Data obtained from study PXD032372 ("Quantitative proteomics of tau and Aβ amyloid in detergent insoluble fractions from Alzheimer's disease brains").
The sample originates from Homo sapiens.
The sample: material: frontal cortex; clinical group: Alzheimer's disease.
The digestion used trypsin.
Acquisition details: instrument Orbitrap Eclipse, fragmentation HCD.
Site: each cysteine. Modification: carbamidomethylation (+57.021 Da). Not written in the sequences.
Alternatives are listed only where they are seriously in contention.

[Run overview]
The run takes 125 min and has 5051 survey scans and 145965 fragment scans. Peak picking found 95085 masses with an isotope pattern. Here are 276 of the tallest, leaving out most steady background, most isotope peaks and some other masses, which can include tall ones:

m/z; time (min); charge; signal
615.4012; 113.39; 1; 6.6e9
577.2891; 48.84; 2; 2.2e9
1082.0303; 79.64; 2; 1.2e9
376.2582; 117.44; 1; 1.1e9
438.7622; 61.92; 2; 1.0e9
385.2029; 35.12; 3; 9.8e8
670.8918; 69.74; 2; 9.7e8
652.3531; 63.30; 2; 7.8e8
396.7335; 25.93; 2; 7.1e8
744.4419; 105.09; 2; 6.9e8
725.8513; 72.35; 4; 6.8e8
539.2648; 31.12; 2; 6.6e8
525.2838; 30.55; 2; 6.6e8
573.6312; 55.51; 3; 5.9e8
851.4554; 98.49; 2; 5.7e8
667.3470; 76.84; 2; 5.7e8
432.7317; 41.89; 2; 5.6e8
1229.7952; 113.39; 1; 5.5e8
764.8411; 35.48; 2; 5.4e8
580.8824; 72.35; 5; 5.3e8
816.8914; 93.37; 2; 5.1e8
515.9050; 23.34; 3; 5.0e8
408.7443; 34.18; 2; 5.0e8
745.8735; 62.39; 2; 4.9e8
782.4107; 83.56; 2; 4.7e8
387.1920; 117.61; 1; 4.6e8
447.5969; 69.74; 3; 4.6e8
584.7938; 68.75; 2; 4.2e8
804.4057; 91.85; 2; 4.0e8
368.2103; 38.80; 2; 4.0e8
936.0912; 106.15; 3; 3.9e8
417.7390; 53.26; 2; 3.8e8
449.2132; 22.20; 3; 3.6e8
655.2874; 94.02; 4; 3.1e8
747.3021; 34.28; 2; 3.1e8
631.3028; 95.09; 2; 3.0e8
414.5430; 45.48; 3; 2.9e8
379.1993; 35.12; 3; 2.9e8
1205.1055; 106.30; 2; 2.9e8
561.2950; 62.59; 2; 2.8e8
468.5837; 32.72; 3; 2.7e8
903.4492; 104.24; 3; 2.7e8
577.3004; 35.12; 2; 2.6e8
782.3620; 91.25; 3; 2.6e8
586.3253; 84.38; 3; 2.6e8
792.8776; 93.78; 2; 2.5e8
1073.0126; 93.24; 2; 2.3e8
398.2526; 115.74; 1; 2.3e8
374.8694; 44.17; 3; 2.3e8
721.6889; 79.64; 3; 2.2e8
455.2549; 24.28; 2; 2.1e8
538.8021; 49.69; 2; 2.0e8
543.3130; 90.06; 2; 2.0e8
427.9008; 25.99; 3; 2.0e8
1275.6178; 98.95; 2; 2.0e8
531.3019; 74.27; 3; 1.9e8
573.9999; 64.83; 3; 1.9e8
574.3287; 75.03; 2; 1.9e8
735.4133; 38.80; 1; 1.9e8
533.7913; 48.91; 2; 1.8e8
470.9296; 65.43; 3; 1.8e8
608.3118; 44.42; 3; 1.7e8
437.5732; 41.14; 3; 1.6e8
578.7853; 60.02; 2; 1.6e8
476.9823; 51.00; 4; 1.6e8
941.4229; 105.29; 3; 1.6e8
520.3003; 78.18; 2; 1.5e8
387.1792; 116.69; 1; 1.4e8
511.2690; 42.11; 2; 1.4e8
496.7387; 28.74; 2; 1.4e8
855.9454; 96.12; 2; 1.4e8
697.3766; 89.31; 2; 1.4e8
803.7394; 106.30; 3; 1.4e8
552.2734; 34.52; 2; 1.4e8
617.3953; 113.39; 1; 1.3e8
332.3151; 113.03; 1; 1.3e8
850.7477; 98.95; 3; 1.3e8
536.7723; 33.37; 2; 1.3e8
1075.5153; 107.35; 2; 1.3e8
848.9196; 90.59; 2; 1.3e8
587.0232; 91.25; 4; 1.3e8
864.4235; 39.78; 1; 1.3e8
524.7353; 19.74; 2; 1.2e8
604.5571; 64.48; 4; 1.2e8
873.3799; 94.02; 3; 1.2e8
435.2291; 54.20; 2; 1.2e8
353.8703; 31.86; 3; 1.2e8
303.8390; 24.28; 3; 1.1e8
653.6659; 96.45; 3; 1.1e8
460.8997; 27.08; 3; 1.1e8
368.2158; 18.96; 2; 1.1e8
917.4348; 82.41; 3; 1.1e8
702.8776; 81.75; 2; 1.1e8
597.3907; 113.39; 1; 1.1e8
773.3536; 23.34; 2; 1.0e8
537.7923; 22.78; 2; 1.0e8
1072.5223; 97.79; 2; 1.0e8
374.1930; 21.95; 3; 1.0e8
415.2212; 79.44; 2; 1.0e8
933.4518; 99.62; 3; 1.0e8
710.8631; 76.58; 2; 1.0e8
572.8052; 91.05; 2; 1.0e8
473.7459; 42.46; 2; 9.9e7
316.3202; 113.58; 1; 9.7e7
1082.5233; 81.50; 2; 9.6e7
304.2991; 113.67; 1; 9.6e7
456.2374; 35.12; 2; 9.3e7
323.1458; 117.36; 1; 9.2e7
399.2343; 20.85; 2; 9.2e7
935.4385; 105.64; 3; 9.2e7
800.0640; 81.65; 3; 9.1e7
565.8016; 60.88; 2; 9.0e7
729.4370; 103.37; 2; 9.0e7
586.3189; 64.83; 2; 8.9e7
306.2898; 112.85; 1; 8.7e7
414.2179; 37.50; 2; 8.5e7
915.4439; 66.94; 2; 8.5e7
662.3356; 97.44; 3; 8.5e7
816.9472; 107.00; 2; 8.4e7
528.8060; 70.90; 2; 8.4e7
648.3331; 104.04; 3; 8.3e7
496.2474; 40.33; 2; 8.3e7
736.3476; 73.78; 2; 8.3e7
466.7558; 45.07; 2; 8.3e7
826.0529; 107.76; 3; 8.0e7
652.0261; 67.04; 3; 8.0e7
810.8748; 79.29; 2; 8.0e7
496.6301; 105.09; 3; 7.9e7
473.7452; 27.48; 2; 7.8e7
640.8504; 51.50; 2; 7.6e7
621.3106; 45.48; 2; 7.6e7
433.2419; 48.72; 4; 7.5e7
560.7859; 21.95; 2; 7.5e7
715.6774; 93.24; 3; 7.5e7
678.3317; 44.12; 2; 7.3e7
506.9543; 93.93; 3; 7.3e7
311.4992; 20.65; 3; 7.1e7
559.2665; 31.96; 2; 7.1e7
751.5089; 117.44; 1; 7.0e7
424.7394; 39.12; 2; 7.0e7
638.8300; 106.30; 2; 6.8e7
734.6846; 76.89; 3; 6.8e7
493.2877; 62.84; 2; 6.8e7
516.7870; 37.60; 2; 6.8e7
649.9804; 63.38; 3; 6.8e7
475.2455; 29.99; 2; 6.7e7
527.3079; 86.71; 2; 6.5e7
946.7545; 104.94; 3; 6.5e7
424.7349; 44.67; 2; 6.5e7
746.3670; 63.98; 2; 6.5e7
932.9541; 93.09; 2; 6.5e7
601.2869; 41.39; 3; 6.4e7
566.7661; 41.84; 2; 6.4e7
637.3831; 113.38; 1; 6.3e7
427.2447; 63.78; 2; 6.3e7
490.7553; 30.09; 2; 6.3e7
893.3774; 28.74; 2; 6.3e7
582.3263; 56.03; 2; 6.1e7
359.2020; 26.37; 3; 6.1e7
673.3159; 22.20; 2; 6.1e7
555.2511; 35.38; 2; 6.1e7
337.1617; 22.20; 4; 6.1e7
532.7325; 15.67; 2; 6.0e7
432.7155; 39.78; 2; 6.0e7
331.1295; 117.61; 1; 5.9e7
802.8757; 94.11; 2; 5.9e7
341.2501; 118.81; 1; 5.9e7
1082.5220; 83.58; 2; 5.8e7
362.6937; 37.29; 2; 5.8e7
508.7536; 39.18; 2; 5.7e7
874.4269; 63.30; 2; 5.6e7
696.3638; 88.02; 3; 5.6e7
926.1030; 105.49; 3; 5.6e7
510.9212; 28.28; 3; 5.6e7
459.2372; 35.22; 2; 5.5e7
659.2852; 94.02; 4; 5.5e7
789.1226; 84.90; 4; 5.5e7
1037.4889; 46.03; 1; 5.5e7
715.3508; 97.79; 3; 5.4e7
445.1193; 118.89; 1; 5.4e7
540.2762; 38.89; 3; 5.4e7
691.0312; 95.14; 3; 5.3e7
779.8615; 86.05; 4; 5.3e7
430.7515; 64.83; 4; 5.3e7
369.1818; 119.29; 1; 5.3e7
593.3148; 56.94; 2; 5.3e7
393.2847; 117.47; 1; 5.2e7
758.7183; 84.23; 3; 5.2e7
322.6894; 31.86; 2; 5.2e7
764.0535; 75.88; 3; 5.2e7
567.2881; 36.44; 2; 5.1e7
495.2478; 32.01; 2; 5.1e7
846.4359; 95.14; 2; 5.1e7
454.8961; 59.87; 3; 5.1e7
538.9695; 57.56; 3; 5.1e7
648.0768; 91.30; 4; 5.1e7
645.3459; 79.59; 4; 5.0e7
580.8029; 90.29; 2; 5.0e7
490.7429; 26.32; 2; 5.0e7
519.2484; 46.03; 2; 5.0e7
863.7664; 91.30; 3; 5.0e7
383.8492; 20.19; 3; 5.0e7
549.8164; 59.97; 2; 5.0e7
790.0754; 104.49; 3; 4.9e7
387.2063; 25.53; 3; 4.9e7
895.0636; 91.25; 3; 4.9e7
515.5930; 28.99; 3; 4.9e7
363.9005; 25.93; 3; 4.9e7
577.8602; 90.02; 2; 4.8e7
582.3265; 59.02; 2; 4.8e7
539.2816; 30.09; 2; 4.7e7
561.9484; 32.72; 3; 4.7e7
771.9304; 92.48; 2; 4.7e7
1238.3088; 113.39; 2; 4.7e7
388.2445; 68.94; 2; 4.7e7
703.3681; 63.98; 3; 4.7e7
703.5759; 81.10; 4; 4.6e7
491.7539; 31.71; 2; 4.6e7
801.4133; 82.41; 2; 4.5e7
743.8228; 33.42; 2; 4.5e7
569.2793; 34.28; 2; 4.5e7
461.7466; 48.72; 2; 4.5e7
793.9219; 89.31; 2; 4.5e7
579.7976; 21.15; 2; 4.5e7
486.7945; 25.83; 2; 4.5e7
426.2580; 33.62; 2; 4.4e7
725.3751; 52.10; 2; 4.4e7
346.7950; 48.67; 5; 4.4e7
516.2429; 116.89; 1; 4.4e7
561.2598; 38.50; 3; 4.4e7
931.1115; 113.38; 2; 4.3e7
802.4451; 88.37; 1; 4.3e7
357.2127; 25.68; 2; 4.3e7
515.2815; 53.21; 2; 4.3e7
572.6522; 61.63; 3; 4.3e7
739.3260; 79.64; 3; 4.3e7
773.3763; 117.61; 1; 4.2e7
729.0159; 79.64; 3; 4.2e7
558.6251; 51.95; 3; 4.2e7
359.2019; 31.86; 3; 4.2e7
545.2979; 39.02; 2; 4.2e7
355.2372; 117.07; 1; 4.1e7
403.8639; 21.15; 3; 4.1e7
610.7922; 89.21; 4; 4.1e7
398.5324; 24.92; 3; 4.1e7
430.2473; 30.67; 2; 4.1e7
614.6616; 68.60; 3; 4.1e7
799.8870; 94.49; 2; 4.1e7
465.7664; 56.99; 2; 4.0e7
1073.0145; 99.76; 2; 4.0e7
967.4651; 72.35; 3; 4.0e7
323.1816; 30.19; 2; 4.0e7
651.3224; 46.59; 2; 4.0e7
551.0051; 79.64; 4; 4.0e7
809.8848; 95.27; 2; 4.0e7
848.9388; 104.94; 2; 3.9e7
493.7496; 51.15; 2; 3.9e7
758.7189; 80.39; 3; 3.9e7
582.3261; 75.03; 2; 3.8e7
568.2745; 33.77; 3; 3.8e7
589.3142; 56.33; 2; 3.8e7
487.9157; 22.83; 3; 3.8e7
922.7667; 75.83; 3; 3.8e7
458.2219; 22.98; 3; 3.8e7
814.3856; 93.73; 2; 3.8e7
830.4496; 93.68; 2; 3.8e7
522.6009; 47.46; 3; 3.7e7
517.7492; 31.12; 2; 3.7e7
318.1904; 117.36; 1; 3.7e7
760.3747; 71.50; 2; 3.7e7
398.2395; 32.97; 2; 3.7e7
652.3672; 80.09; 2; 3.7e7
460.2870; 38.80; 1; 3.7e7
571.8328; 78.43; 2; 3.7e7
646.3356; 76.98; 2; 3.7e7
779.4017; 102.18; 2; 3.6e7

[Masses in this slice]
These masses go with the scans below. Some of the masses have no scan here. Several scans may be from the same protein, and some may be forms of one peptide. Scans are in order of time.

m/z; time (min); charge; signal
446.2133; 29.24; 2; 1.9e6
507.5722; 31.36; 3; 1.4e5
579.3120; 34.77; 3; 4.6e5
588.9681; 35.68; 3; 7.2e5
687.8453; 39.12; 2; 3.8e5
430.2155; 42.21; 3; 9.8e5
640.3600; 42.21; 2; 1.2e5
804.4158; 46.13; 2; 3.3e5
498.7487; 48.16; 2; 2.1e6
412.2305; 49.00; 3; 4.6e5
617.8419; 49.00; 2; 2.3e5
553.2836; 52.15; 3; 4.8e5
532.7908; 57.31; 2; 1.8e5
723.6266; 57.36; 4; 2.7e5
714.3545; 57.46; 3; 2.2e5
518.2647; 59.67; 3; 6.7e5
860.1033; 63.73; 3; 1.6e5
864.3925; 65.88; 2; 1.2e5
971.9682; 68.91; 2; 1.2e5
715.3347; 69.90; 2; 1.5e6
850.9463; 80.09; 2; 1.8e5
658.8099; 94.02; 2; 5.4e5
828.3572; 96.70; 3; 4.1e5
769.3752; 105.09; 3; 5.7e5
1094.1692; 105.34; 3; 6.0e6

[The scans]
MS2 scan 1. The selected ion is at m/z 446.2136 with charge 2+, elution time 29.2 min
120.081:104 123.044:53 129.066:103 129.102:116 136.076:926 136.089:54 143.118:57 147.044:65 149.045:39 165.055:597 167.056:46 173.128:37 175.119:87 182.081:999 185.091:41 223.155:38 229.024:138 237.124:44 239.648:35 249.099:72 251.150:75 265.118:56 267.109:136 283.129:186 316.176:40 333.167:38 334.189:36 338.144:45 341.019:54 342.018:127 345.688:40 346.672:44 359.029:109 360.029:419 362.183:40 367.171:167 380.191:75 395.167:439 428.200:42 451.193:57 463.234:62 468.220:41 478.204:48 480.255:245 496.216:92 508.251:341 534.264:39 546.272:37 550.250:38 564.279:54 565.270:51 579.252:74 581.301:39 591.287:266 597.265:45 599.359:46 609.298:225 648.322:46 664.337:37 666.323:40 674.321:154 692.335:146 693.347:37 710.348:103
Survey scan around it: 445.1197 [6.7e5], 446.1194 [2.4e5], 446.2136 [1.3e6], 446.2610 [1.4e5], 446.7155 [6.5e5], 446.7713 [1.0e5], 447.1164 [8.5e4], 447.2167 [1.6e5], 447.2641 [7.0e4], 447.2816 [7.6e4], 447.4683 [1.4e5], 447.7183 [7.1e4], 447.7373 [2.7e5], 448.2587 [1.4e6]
Ion assignments: b2 at 129.07 | immonium Y at 136.08 | y1 at 182.08 | internal-HI-CO at 223.16 | internal-EH-H2O at 249.10 | internal-HI at 251.15 | y2-H2O at 265.12 | internal-EH at 267.11 | y2 at 283.13 | internal-AEH at 338.14 | b7-H2O 2+ at 346.67 | internal-EHI-H2O at 362.18 | a4 at 367.17 | internal-EHI at 380.19 | b4 at 395.17 | a5 at 480.26 | b5 at 508.25 | a6 at 581.30 | b6-H2O at 591.29 | b6 at 609.30 | b7-H2O at 692.34 | b7 at 710.35
Suggested sequence: GAEHITTY
Certainty: high, 98%
Lower-ranked matches: none
Source protein: Centromere protein V (CENPV, Q7Z7K6)

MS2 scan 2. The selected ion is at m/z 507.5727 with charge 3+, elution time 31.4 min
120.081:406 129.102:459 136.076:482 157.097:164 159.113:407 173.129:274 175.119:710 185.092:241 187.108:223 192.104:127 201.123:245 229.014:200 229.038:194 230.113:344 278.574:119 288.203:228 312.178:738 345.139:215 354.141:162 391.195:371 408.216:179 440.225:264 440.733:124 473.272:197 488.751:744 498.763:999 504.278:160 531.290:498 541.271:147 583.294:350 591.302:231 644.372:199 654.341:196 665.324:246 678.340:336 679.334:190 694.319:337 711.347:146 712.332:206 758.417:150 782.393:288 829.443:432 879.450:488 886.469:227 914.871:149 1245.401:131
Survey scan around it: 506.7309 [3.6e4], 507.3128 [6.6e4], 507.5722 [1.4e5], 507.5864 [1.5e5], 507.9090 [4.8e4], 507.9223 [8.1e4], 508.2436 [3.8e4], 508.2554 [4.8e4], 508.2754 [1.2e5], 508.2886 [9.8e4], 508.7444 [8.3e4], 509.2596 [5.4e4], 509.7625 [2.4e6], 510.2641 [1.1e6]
Ion assignments: y1 at 175.12 | y3 at 391.20 | y4 at 504.28 | y5 at 591.30 | y6 at 678.34 | b7-H2O at 694.32 | b7 at 712.33
Suggested sequence: IHTTSDGMSSISER
Certainty: fairly high, 90%
Lower-ranked matches: none
Source protein: Neurobeachin (NBEA, Q8NFP9)

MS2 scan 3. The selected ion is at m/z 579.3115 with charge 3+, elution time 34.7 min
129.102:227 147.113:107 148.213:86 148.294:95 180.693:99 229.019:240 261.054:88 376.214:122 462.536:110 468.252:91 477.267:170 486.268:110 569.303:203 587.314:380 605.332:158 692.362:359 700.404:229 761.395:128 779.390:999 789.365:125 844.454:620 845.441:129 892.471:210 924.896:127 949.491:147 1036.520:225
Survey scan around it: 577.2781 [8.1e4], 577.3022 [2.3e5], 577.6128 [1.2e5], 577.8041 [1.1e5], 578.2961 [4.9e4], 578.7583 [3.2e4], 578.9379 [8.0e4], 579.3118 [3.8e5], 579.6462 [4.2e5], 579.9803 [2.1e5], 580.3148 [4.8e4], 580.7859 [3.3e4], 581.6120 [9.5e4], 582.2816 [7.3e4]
Ion assignments: y1-H2O at 129.10 | y1 at 147.11 | y4 at 376.21 | b5-H2O at 468.25 | y5 at 477.27 | b5 at 486.27 | b6-H2O at 569.30 | b6 at 587.31 | y6 at 605.33 | y7 at 692.36 | b7 at 700.40 | y8 at 779.39 | b9 at 844.45 | y9 at 892.47 | y10 at 949.49 | y11 at 1036.52
Suggested sequence: KGNVSTISGLSSQTTGAK
Certainty: high, 99%
Lower-ranked matches: none
Source protein: Neurobeachin (NBEA, Q8NFP9)

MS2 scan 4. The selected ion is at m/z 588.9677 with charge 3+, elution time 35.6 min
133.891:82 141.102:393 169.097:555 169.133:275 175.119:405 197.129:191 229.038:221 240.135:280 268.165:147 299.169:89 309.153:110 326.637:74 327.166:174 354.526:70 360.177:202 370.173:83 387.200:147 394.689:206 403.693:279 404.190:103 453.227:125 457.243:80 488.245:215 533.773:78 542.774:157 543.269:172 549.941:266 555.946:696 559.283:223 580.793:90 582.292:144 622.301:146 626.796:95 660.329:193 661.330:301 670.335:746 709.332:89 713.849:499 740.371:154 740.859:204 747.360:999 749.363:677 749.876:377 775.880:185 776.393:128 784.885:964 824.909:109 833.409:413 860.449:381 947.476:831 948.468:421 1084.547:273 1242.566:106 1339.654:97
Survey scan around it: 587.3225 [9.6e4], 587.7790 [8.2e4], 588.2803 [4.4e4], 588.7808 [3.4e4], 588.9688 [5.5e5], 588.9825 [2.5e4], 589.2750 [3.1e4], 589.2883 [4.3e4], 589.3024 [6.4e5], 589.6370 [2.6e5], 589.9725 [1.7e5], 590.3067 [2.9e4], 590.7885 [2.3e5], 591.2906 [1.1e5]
Ion assignments: internal-PA-CO at 141.10 | internal-PA at 169.10 | a2 at 169.13 | y1 at 175.12 | b2 at 197.13 | internal-PAA at 240.14 | b3 at 268.17 | internal-PAAS at 327.17 | y3-NH3 at 370.17 | y3 at 387.20 | b10 2+ at 453.23 | y4 at 488.25 | y10-H2O 2+ at 533.77 | y10 2+ at 542.77 | y17 3+ at 555.95 | y5 at 559.28 | y6 at 660.33 | y13-H2O 2+ at 661.33 | y13 2+ at 670.34 | y14 2+ at 713.85 | y15-H2O 2+ at 740.37 | y15-NH3 2+ at 740.86 | y7 at 747.36 | y15 2+ at 749.36 | y16-H2O 2+ at 775.88 | y16 2+ at 784.89 | y17-NH3 2+ at 824.91 | y17 2+ at 833.41 | y8 at 860.45 | y9 at 947.48 | y10 at 1084.55 | y13 at 1339.65
Suggested sequence: VPAASPSAHSISTATPDR
Certainty: high, 99%
Lower-ranked matches: none
Source protein: Serine/threonine-protein kinase MARK1 (MARK1, Q9P0L2)

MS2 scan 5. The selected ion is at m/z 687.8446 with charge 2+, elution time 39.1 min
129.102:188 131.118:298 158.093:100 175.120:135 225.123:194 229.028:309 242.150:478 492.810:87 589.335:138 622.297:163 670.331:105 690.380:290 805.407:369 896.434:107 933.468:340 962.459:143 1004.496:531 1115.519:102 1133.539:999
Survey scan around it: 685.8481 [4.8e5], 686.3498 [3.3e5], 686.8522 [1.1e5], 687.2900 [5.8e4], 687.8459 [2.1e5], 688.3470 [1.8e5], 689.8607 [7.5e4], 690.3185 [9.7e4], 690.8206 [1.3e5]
Ion assignments: y1-NH3 at 158.09 | y1 at 175.12 | b2-NH3 at 225.12 | b2 at 242.15 | y5 at 589.34 | y11-H2O 2+ at 622.30 | y6 at 690.38 | y7 at 805.41 | y8 at 933.47 | y9 at 1004.50 | y10-H2O at 1115.52 | y10 at 1133.54
Suggested sequence: LQEAQDTTEALR
Certainty: high, 99%
Lower-ranked matches: none
Source protein: Kinesin-like protein KIFC2 (KIFC2, Q96AC6)

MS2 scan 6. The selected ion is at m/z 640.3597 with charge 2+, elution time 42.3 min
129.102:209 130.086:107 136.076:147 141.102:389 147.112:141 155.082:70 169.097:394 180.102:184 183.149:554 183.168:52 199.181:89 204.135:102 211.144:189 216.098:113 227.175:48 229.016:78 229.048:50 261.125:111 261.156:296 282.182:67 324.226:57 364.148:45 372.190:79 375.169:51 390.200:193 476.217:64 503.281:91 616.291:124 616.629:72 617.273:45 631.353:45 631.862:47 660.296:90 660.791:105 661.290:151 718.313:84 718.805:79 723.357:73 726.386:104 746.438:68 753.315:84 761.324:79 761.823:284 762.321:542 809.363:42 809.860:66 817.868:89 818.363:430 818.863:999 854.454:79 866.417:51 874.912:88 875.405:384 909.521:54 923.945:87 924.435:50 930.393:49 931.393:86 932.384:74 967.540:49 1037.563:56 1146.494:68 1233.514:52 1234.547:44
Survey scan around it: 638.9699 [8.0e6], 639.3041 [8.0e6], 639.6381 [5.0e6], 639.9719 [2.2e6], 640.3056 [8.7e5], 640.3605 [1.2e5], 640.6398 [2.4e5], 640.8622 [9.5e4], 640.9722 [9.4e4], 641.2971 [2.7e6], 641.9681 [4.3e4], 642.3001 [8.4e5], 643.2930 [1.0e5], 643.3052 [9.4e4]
Ion assignments: p-H2O 2+ at 631.35 | y7 at 726.39 | y8 at 854.45 | y9 at 967.54
Suggested sequence: QALLQGTQPAPR
Certainty: medium, 70%
Lower-ranked matches: none
Source protein: Kinesin-like protein KIFC2 (KIFC2, Q96AC6), if the peptide is right

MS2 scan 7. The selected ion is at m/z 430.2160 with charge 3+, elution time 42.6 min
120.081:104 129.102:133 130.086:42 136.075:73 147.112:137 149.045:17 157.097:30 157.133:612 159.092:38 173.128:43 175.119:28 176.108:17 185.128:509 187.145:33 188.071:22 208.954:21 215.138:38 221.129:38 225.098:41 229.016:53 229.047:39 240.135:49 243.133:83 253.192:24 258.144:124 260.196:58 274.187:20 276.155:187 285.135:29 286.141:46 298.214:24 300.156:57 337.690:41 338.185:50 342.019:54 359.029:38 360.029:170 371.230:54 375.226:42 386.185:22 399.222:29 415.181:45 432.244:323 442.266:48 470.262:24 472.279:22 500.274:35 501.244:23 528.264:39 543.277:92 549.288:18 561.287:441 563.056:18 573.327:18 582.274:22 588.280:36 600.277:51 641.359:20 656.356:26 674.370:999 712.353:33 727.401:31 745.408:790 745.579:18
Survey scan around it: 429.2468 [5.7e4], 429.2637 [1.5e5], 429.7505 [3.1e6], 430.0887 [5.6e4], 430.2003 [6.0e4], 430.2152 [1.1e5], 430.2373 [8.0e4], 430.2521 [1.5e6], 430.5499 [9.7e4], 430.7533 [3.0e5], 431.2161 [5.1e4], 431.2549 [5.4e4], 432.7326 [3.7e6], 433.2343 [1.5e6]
Ion assignments: y1-H2O at 129.10 | y1-NH3 at 130.09 | y1 at 147.11 | y2 at 260.20 | y5 2+ at 337.69 | b3 at 415.18 | y5-H2O at 656.36 | y5 at 674.37 | y6-H2O at 727.40 | y6 at 745.41
Suggested sequence: (-17.03)-QM(+15.99)REAEERLK
Certainty: medium, 70%
Lower-ranked matches: none
Source protein: DENN domain-containing protein 2B (DENND2B, P78524), if the peptide is right

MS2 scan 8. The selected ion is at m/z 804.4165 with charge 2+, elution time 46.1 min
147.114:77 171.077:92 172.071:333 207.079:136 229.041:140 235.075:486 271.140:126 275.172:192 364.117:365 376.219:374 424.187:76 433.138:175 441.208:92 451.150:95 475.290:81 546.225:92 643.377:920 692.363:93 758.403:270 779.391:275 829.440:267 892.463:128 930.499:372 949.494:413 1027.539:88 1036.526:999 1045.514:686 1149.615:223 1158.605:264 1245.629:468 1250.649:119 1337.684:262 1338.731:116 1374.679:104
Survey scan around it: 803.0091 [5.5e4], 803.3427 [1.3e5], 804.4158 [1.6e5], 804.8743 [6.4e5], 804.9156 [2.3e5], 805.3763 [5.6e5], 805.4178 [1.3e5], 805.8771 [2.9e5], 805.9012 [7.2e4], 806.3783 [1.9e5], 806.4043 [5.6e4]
Relative to scan 3, this peptide measures about 128.09 Da lighter. Shared peaks include that scan's y1, y4, y7, y8, y9, y10 and y11.
Ion assignments: y1 at 147.11 | b2 at 172.07 | b3 at 271.14 | y3 at 275.17 | y4 at 376.22 | b5-H2O at 441.21 | y7 at 692.36 | y8 at 779.39 | b9 at 829.44 | y9 at 892.46 | y10 at 949.49 | y11 at 1036.53 | y12 at 1149.62 | y13 at 1250.65 | y14 at 1337.68
Suggested sequence: GNVSTISGLSSQTTGAK
Certainty: high, 99%
Lower-ranked matches: none
Source protein: Neurobeachin (NBEA, Q8NFP9)

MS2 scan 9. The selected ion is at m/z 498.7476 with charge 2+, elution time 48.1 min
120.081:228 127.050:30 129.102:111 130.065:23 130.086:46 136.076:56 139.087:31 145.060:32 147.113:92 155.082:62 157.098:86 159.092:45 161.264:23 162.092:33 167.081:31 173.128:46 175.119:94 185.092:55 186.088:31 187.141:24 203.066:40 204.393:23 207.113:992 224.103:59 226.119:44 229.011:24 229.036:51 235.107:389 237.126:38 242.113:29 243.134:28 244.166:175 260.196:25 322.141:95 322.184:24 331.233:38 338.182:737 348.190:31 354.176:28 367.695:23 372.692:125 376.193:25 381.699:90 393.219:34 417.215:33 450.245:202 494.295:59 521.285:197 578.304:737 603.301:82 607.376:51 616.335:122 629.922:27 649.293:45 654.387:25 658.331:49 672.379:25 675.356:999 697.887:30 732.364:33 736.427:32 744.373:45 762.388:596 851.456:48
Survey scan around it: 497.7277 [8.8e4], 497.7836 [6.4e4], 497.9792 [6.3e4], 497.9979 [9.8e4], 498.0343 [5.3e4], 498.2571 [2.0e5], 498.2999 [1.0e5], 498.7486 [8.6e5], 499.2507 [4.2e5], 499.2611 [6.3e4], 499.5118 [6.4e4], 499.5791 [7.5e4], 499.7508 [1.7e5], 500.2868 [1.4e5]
Ion assignments: immonium F at 120.08 | internal-PG at 155.08 | internal-SP-CO at 157.10 | internal-SP-H2O at 167.08 | y1 at 175.12 | internal-SP at 185.09 | internal-GAG at 186.09 | a2 at 207.11 | internal-SPG-H2O at 224.10 | internal-PGA at 226.12 | b2 at 235.11 | internal-SPG at 242.11 | b3 at 322.14 | y2 at 322.18 | y7 2+ at 338.18 | internal-PGAGA at 354.18 | y8-H2O 2+ at 372.69 | y3-NH3 at 376.19 | y8 2+ at 381.70 | y3 at 393.22 | y4 at 450.25 | y5 at 521.29 | y6 at 578.30 | y7-NH3 at 658.33 | y7 at 675.36 | y8-H2O at 744.37 | y8 at 762.39
Suggested sequence: SFSPGAGAFR
Certainty: high, 99%
Lower-ranked matches: none
Source protein: DnaJ homolog subfamily B member 2 (DNAJB2, P25686)

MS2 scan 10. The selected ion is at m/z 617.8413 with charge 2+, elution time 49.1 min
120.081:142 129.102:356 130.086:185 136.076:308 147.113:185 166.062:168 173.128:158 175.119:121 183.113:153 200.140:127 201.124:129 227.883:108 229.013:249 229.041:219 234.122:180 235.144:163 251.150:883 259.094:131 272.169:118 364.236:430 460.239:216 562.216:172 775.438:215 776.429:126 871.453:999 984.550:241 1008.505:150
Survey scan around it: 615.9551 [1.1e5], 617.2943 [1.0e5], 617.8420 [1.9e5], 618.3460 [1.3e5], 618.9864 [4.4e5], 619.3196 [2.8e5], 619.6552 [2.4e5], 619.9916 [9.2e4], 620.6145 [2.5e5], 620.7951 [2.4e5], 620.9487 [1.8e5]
Ion assignments: y1-H2O at 129.10 | y1-NH3 at 130.09 | y1 at 147.11 | internal-LS-CO at 173.13 | internal-LS-H2O at 183.11 | internal-LS at 201.12 | b2 at 251.15 | b3 at 364.24 | y4 at 460.24 | b8 at 775.44 | y9 at 871.45 | y10 at 984.55
Suggested sequence: IHIPGGLSPESK
Certainty: fairly high, 90%
Lower-ranked matches: none
Source protein: Selenocysteine-specific elongation factor (EEFSEC, P57772)

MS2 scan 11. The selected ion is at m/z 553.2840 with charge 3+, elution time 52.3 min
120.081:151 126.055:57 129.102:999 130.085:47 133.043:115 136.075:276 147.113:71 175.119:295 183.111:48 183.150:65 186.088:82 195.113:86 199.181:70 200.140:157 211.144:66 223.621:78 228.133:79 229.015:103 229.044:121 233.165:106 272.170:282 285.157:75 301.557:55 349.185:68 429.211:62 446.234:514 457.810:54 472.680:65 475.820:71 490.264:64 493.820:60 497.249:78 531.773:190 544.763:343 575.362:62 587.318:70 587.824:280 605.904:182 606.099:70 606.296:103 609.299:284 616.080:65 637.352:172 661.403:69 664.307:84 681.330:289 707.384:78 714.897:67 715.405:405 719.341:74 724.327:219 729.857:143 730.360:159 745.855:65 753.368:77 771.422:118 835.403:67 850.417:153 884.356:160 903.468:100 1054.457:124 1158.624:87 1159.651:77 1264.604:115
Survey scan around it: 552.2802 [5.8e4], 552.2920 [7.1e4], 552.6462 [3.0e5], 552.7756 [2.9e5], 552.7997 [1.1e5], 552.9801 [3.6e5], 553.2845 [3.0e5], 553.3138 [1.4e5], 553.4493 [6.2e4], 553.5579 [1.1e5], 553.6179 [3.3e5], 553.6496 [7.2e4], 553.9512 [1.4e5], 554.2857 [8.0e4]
Ion assignments: immonium C(cam) at 133.04 | immonium Y at 136.08 | y1 at 175.12 | b2-NH3 at 183.11 | b2 at 200.14 | y4 2+ at 223.62 | y3 at 349.19 | y4-NH3 at 429.21 | y4 at 446.23 | y5 at 609.30 | b7 at 661.40 | y12 2+ at 681.33 | y6 at 724.33 | y13 2+ at 729.86 | y13 2+ iso1 at 730.36 | y7 at 884.36 | y9 at 1054.46 | y11 at 1264.60
Suggested sequence: AKPPPLGLCDYPSSR
Certainty: high, 99%
Lower-ranked matches: none
Source protein: Tubulin--tyrosine ligase-like protein 12 (TTLL12, Q14166)

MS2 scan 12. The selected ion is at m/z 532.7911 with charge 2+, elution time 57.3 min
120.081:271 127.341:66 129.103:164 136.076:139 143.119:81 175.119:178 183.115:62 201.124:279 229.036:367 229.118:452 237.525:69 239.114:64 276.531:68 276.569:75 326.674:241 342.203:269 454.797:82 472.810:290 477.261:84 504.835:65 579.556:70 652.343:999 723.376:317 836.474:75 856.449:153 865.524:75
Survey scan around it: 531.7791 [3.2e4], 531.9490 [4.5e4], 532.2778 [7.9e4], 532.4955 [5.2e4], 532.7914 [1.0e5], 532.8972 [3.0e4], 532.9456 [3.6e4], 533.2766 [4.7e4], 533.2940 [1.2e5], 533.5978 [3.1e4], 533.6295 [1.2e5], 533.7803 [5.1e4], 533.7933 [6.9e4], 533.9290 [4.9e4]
Ion assignments: y1 at 175.12 | a2 at 201.12 | b2 at 229.12 | y6 2+ at 326.67 | b3 at 342.20 | y6 at 652.34 | y7 at 723.38
Suggested sequence: DLLAPGPPER
Certainty: fairly high, 90%
Lower-ranked matches: none
Source protein: Kinesin-like protein KIFC2 (KIFC2, Q96AC6)

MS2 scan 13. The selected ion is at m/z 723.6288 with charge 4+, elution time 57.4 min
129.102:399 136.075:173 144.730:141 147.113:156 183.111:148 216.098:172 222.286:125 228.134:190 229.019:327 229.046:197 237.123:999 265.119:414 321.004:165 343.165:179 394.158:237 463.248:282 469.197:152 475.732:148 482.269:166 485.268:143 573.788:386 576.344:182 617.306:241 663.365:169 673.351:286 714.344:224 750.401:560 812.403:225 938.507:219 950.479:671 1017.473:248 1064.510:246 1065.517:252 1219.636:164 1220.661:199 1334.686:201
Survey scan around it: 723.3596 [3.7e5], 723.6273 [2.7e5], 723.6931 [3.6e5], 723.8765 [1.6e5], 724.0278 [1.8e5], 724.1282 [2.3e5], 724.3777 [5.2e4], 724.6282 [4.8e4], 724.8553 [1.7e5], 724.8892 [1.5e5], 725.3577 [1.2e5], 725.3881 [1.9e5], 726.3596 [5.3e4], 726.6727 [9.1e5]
Ion assignments: y1-H2O at 129.10 | y1 at 147.11 | b4 2+ at 237.12 | y4 at 463.25 | y5 at 576.34 | y6 at 663.37 | b6 at 673.35 | y7 at 750.40 | b9 at 1017.47 | y12 at 1219.64
Suggested sequence: KSQESLTENPSETLKPATSISSISQTK
Certainty: fairly high, 90%
Lower-ranked matches: none
Source protein: Neurobeachin (NBEA, Q8NFP9)

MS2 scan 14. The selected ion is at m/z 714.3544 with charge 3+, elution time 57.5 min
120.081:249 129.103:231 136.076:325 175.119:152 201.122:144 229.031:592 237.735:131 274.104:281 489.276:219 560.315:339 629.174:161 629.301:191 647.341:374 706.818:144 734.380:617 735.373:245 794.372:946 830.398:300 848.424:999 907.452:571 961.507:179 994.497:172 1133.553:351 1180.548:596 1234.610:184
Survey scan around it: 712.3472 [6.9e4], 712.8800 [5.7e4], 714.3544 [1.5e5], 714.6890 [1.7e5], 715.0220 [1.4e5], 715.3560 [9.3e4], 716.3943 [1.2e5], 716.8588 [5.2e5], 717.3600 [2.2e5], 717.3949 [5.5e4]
Ion assignments: b2-H2O 2+ at 120.08 | y1 at 175.12 | internal-SL at 201.12 | internal-TGD at 274.10 | y4 at 489.28 | y5 at 560.32 | y6 at 647.34 | y7 at 734.38 | b7 at 794.37 | y8 at 848.42 | b8 at 907.45 | y9 at 961.51 | y11 at 1133.55 | b11 at 1180.55 | y12 at 1234.61
Suggested sequence: KQSESSFITGDINSSASLNR
Certainty: high, 99%
Lower-ranked matches: none
Source protein: Isoform 2 of Adhesion G protein-coupled receptor L3 (ADGRL3, Q9HAR2-2) (or a close relative)

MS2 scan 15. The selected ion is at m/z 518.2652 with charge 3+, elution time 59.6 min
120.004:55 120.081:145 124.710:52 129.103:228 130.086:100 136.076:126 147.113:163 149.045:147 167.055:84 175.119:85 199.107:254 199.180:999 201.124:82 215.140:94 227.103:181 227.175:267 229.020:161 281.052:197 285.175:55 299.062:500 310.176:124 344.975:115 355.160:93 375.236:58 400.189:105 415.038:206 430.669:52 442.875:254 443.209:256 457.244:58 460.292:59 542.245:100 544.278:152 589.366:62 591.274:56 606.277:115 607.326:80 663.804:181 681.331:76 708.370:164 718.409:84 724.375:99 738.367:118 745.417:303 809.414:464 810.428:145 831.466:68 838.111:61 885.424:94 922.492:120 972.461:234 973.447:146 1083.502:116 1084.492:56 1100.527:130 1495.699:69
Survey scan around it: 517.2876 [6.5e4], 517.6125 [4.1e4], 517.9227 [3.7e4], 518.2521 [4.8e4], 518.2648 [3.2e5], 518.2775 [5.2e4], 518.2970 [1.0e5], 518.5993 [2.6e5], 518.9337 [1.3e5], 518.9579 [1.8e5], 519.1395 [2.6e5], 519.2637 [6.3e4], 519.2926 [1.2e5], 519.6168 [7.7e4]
Ion assignments: immonium F at 120.08 | y1-H2O at 129.10 | y1-NH3 at 130.09 | immonium Y at 136.08 | y1 at 147.11 | internal-PE-CO at 199.11 | a2 at 199.18 | internal-PE at 227.10 | b2 at 227.18 | y2 at 310.18 | internal-PEQ at 355.16 | y11 3+ at 442.88 | y7 2+ at 443.21 | y3 at 457.24 | y9-NH3 2+ at 542.25 | y4 at 544.28 | y10-H2O 2+ at 606.28 | y11 2+ at 663.80 | y5 at 681.33 | y6 at 738.37 | y7 at 885.42 | y8 at 972.46 | y9-NH3 at 1083.50 | y9 at 1100.53
Suggested sequence: LIPEQSFGHSFYK
Certainty: high, 99%
Lower-ranked matches: none
Source protein: Neurobeachin (NBEA, Q8NFP9)

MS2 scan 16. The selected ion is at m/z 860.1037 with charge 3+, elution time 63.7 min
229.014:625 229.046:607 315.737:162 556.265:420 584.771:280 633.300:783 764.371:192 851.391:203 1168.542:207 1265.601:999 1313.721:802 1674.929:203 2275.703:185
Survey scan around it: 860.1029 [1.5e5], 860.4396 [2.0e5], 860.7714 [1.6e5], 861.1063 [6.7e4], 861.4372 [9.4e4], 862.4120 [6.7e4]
Ion assignments: y10 2+ at 556.27 | y11 2+ at 584.77 | y12 2+ at 633.30 | y11 at 1168.54 | y12 at 1265.60 | b13 at 1313.72
Suggested sequence: LRPGTSSSLVSVEPGPGGTVTTCYR
Certainty: low, 60%
Lower-ranked matches: none
Source protein: Kinesin-like protein KIFC2 (KIFC2, Q96AC6), if the peptide is right

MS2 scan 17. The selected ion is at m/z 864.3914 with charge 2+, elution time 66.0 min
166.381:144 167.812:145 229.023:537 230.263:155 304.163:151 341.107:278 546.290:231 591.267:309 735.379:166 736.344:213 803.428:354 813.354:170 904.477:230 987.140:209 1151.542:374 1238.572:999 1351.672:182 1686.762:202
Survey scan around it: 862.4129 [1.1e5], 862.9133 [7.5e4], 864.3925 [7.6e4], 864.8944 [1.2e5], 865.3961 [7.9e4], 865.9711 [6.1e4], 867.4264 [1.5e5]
Ion assignments: y2 at 304.16 | y4 at 546.29 | y7 at 803.43 | y8 at 904.48 | y10 at 1151.54 | y11 at 1238.57
Suggested sequence: DSSSLSSCTSGILEER
Certainty: fairly high, 90%
Lower-ranked matches: none
Source protein: Cdc42 effector protein 4 (CDC42EP4, Q9H3Q1)

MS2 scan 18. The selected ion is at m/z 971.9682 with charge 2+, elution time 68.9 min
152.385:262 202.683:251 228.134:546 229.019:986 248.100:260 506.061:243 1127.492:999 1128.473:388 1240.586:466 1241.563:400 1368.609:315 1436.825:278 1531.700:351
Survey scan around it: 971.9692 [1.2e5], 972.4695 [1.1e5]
Ion assignments: b2 at 228.13 | y10 at 1127.49 | y11 at 1240.59 | y12 at 1368.61 | y13 at 1531.70
Suggested sequence: LNIAYQIGASEQCQGYK
Certainty: fairly high, 90%
Lower-ranked matches: none
Source protein: Isoform 2 of Adhesion G protein-coupled receptor L3 (ADGRL3, Q9HAR2-2)

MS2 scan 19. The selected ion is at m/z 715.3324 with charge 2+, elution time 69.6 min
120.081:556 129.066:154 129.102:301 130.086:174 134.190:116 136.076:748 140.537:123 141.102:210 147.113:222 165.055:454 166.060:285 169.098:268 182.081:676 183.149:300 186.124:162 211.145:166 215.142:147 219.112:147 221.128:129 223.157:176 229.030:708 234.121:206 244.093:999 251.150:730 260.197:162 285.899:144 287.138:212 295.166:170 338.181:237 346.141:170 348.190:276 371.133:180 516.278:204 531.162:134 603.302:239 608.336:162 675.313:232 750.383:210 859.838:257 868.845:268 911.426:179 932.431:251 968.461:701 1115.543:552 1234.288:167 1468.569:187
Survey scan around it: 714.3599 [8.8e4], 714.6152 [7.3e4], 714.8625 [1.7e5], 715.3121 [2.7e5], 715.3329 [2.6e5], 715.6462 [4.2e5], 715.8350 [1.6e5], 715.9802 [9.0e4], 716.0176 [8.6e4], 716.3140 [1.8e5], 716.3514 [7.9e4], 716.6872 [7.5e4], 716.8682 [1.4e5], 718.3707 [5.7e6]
Ion assignments: immonium F at 120.08 | b2 at 129.07 | y1-H2O at 129.10 | y1-NH3 at 130.09 | y1 at 147.11 | b3 at 244.09 | y3 at 348.19 | y5 at 608.34 | y9 at 968.46 | y10 at 1115.54
Suggested sequence: AGDAFGDTSFLNSK
Certainty: high, 99%
Lower-ranked matches: none
Source protein: Cdc42 effector protein 4 (CDC42EP4, Q9H3Q1)

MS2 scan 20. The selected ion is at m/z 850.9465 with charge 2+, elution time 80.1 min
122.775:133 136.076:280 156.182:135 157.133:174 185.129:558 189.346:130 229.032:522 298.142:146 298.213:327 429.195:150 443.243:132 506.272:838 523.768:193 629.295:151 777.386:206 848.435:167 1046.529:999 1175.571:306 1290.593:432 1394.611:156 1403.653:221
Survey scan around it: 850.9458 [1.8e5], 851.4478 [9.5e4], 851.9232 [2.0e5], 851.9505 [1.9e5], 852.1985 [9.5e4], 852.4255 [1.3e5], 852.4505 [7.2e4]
Ion assignments: immonium Y at 136.08 | a2 at 157.13 | b2 at 185.13 | b3 at 298.21 | y4 at 506.27 | y10 2+ at 523.77 | y7 at 777.39 | y8 at 848.44 | y10 at 1046.53 | y11 at 1175.57 | y12 at 1290.59
Suggested sequence: AIILDEPTAGVDPYAR
Certainty: high, 99%
Lower-ranked matches: none
Source protein: ATP-binding cassette sub-family A member 2 (ABCA2, Q9BZC7)

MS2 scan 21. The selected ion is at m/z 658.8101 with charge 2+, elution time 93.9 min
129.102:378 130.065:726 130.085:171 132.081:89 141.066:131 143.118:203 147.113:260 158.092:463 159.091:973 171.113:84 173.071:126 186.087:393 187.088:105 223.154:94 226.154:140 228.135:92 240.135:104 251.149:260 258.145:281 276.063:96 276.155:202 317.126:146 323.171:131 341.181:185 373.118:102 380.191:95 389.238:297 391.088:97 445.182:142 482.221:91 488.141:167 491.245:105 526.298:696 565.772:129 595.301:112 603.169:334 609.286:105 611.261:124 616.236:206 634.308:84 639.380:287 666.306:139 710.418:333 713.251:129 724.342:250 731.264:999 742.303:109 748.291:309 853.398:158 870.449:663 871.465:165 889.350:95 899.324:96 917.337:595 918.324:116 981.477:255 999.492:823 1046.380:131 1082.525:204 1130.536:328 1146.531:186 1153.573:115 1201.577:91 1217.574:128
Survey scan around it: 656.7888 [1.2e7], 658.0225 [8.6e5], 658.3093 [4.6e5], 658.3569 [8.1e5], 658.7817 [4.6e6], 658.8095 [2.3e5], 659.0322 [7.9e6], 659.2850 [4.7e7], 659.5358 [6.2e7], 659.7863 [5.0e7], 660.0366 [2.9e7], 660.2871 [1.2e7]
Ion assignments: no assignments
Suggested sequence: unassigned
Seems to contain ions of: KPDCDDWESGLNAM(+15.99)ECALHLEK, charge 4, m/z 659.29; its peaks: y1 at 147.11 | b2 at 226.15 | y2 at 276.16 | b3 at 341.18 | y3 at 389.24 | y4 at 526.30 | b5 at 616.24 | y5 at 639.38 | y6 at 710.42 | b6 at 731.26 | y7 at 870.45 | y8 at 999.49 | y9 at 1146.53

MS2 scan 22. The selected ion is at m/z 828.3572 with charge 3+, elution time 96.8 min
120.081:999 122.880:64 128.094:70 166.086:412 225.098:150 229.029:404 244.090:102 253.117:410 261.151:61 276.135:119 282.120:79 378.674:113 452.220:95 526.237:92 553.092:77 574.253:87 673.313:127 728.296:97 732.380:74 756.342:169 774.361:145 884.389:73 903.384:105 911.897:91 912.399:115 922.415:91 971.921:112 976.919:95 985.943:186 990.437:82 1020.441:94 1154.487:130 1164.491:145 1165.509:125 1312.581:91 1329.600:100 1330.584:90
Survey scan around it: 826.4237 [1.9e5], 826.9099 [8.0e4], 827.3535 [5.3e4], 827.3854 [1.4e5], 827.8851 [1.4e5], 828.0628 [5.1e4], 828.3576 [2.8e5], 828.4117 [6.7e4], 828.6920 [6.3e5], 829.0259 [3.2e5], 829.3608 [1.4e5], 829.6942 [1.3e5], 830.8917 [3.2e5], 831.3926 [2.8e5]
Ion assignments: immonium F at 120.08 | y1 at 166.09 | b2 at 225.10 | y2 at 253.12 | b3 at 282.12 | b7-H2O 2+ at 378.67 | b5 at 526.24 | b6 at 673.31 | b7-H2O at 756.34 | b7 at 774.36 | b17 2+ at 911.90 | b17 2+ iso1 at 912.40 | b9-H2O at 990.44 | y11 at 1154.49 | b12 at 1329.60
Suggested sequence: HSGPFFTFSSSFPGHSDFSSSSF
Certainty: fairly high, 90%
Lower-ranked matches: none
Source protein: DnaJ homolog subfamily B member 2 (DNAJB2, P25686)

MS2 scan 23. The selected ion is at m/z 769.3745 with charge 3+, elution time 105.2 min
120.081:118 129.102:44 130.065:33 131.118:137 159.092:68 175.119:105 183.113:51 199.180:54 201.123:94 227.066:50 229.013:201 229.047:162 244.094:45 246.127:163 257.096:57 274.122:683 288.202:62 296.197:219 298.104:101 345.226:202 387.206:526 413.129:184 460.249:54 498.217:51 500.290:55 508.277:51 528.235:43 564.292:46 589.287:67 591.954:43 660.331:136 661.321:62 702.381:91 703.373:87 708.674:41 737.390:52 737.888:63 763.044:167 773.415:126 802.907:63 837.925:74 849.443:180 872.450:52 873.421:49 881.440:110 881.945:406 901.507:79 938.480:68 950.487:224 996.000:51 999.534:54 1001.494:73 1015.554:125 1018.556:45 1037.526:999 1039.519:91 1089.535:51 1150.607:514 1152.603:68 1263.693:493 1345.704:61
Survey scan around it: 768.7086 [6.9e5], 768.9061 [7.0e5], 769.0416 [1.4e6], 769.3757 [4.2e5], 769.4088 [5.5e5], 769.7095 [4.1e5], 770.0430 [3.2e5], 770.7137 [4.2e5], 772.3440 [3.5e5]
Ion assignments: y1-H2O at 129.10 | y7 2+ at 387.21 | y4 at 460.25 | y5 at 589.29 | y6 at 702.38 | y13 2+ at 703.37 | y7 at 773.42 | y9 at 1039.52
Suggested sequence: HPGM(+15.99)ADYIPVAVEHAIEPDTK
Certainty: low, 40%
Lower-ranked matches: none
Source protein: Nuclear pore membrane glycoprotein 210-like (NUP210L, Q5VU65), if the peptide is right

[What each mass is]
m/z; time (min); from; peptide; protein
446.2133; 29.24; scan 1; GAEHITTY; CENPV
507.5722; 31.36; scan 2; IHTTSDGMSSISER; NBEA
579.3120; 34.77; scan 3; KGNVSTISGLSSQTTGAK; NBEA
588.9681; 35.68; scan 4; VPAASPSAHSISTATPDR; MARK1
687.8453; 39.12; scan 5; LQEAQDTTEALR; KIFC2
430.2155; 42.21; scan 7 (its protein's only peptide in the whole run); (-17.03)-QM(+15.99)REAEERLK (uncertain); DENND2B, if the peptide is right (rests on one peptide)
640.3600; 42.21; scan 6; QALLQGTQPAPR (uncertain); KIFC2, if the peptide is right
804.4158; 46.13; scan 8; GNVSTISGLSSQTTGAK; NBEA
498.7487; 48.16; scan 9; SFSPGAGAFR; DNAJB2
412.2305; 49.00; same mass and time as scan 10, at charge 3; IHIPGGLSPESK; EEFSEC
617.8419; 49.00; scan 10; IHIPGGLSPESK; EEFSEC
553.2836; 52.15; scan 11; AKPPPLGLCDYPSSR; TTLL12
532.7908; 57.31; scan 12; DLLAPGPPER; KIFC2
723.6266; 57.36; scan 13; KSQESLTENPSETLKPATSISSISQTK; NBEA
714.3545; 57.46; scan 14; KQSESSFITGDINSSASLNR; ADGRL3 (or a close relative)
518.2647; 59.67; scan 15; LIPEQSFGHSFYK; NBEA
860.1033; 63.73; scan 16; LRPGTSSSLVSVEPGPGGTVTTCYR (uncertain); KIFC2, if the peptide is right
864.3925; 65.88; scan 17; DSSSLSSCTSGILEER; CDC42EP4
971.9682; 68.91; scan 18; LNIAYQIGASEQCQGYK; ADGRL3
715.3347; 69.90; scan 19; AGDAFGDTSFLNSK; CDC42EP4
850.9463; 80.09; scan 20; AIILDEPTAGVDPYAR; ABCA2
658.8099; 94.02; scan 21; unlabelled; -
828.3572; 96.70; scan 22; HSGPFFTFSSSFPGHSDFSSSSF; DNAJB2
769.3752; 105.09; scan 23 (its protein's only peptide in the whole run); HPGM(+15.99)ADYIPVAVEHAIEPDTK (only a guess); NUP210L, if the peptide is right (rests on one peptide)
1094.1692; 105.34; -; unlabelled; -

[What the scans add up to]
- Scans 2, 3, 8, 13 and 15: 5 peptides of Neurobeachin (NBEA, Q8NFP9). These scans cover residues 978-995, 1210-1223, 1630-1642 and 1713-1739 of its 2946 residues.
- Scans 5 and 12: 2 peptides of Kinesin-like protein KIFC2 (KIFC2, Q96AC6). These scans cover residues 283-294 and 537-546 of its 838 residues. Scans 6 and 16 may belong here too.
- Scans 9 and 22: 2 peptides of DnaJ homolog subfamily B member 2 (DNAJB2, P25686). These scans cover residues 133-165 of its 324 residues.
- Scans 14 and 18: 2 peptides of Isoform 2 of Adhesion G protein-coupled receptor L3 (ADGRL3, Q9HAR2-2). These scans cover residues 1184-1203 and 1215-1231 of its 1240 residues. 1 of the peptides could also come from a close relative.
- Scans 17 and 19: 2 peptides of Cdc42 effector protein 4 (CDC42EP4, Q9H3Q1). These scans cover residues 43-56 and 306-321 of its 356 residues.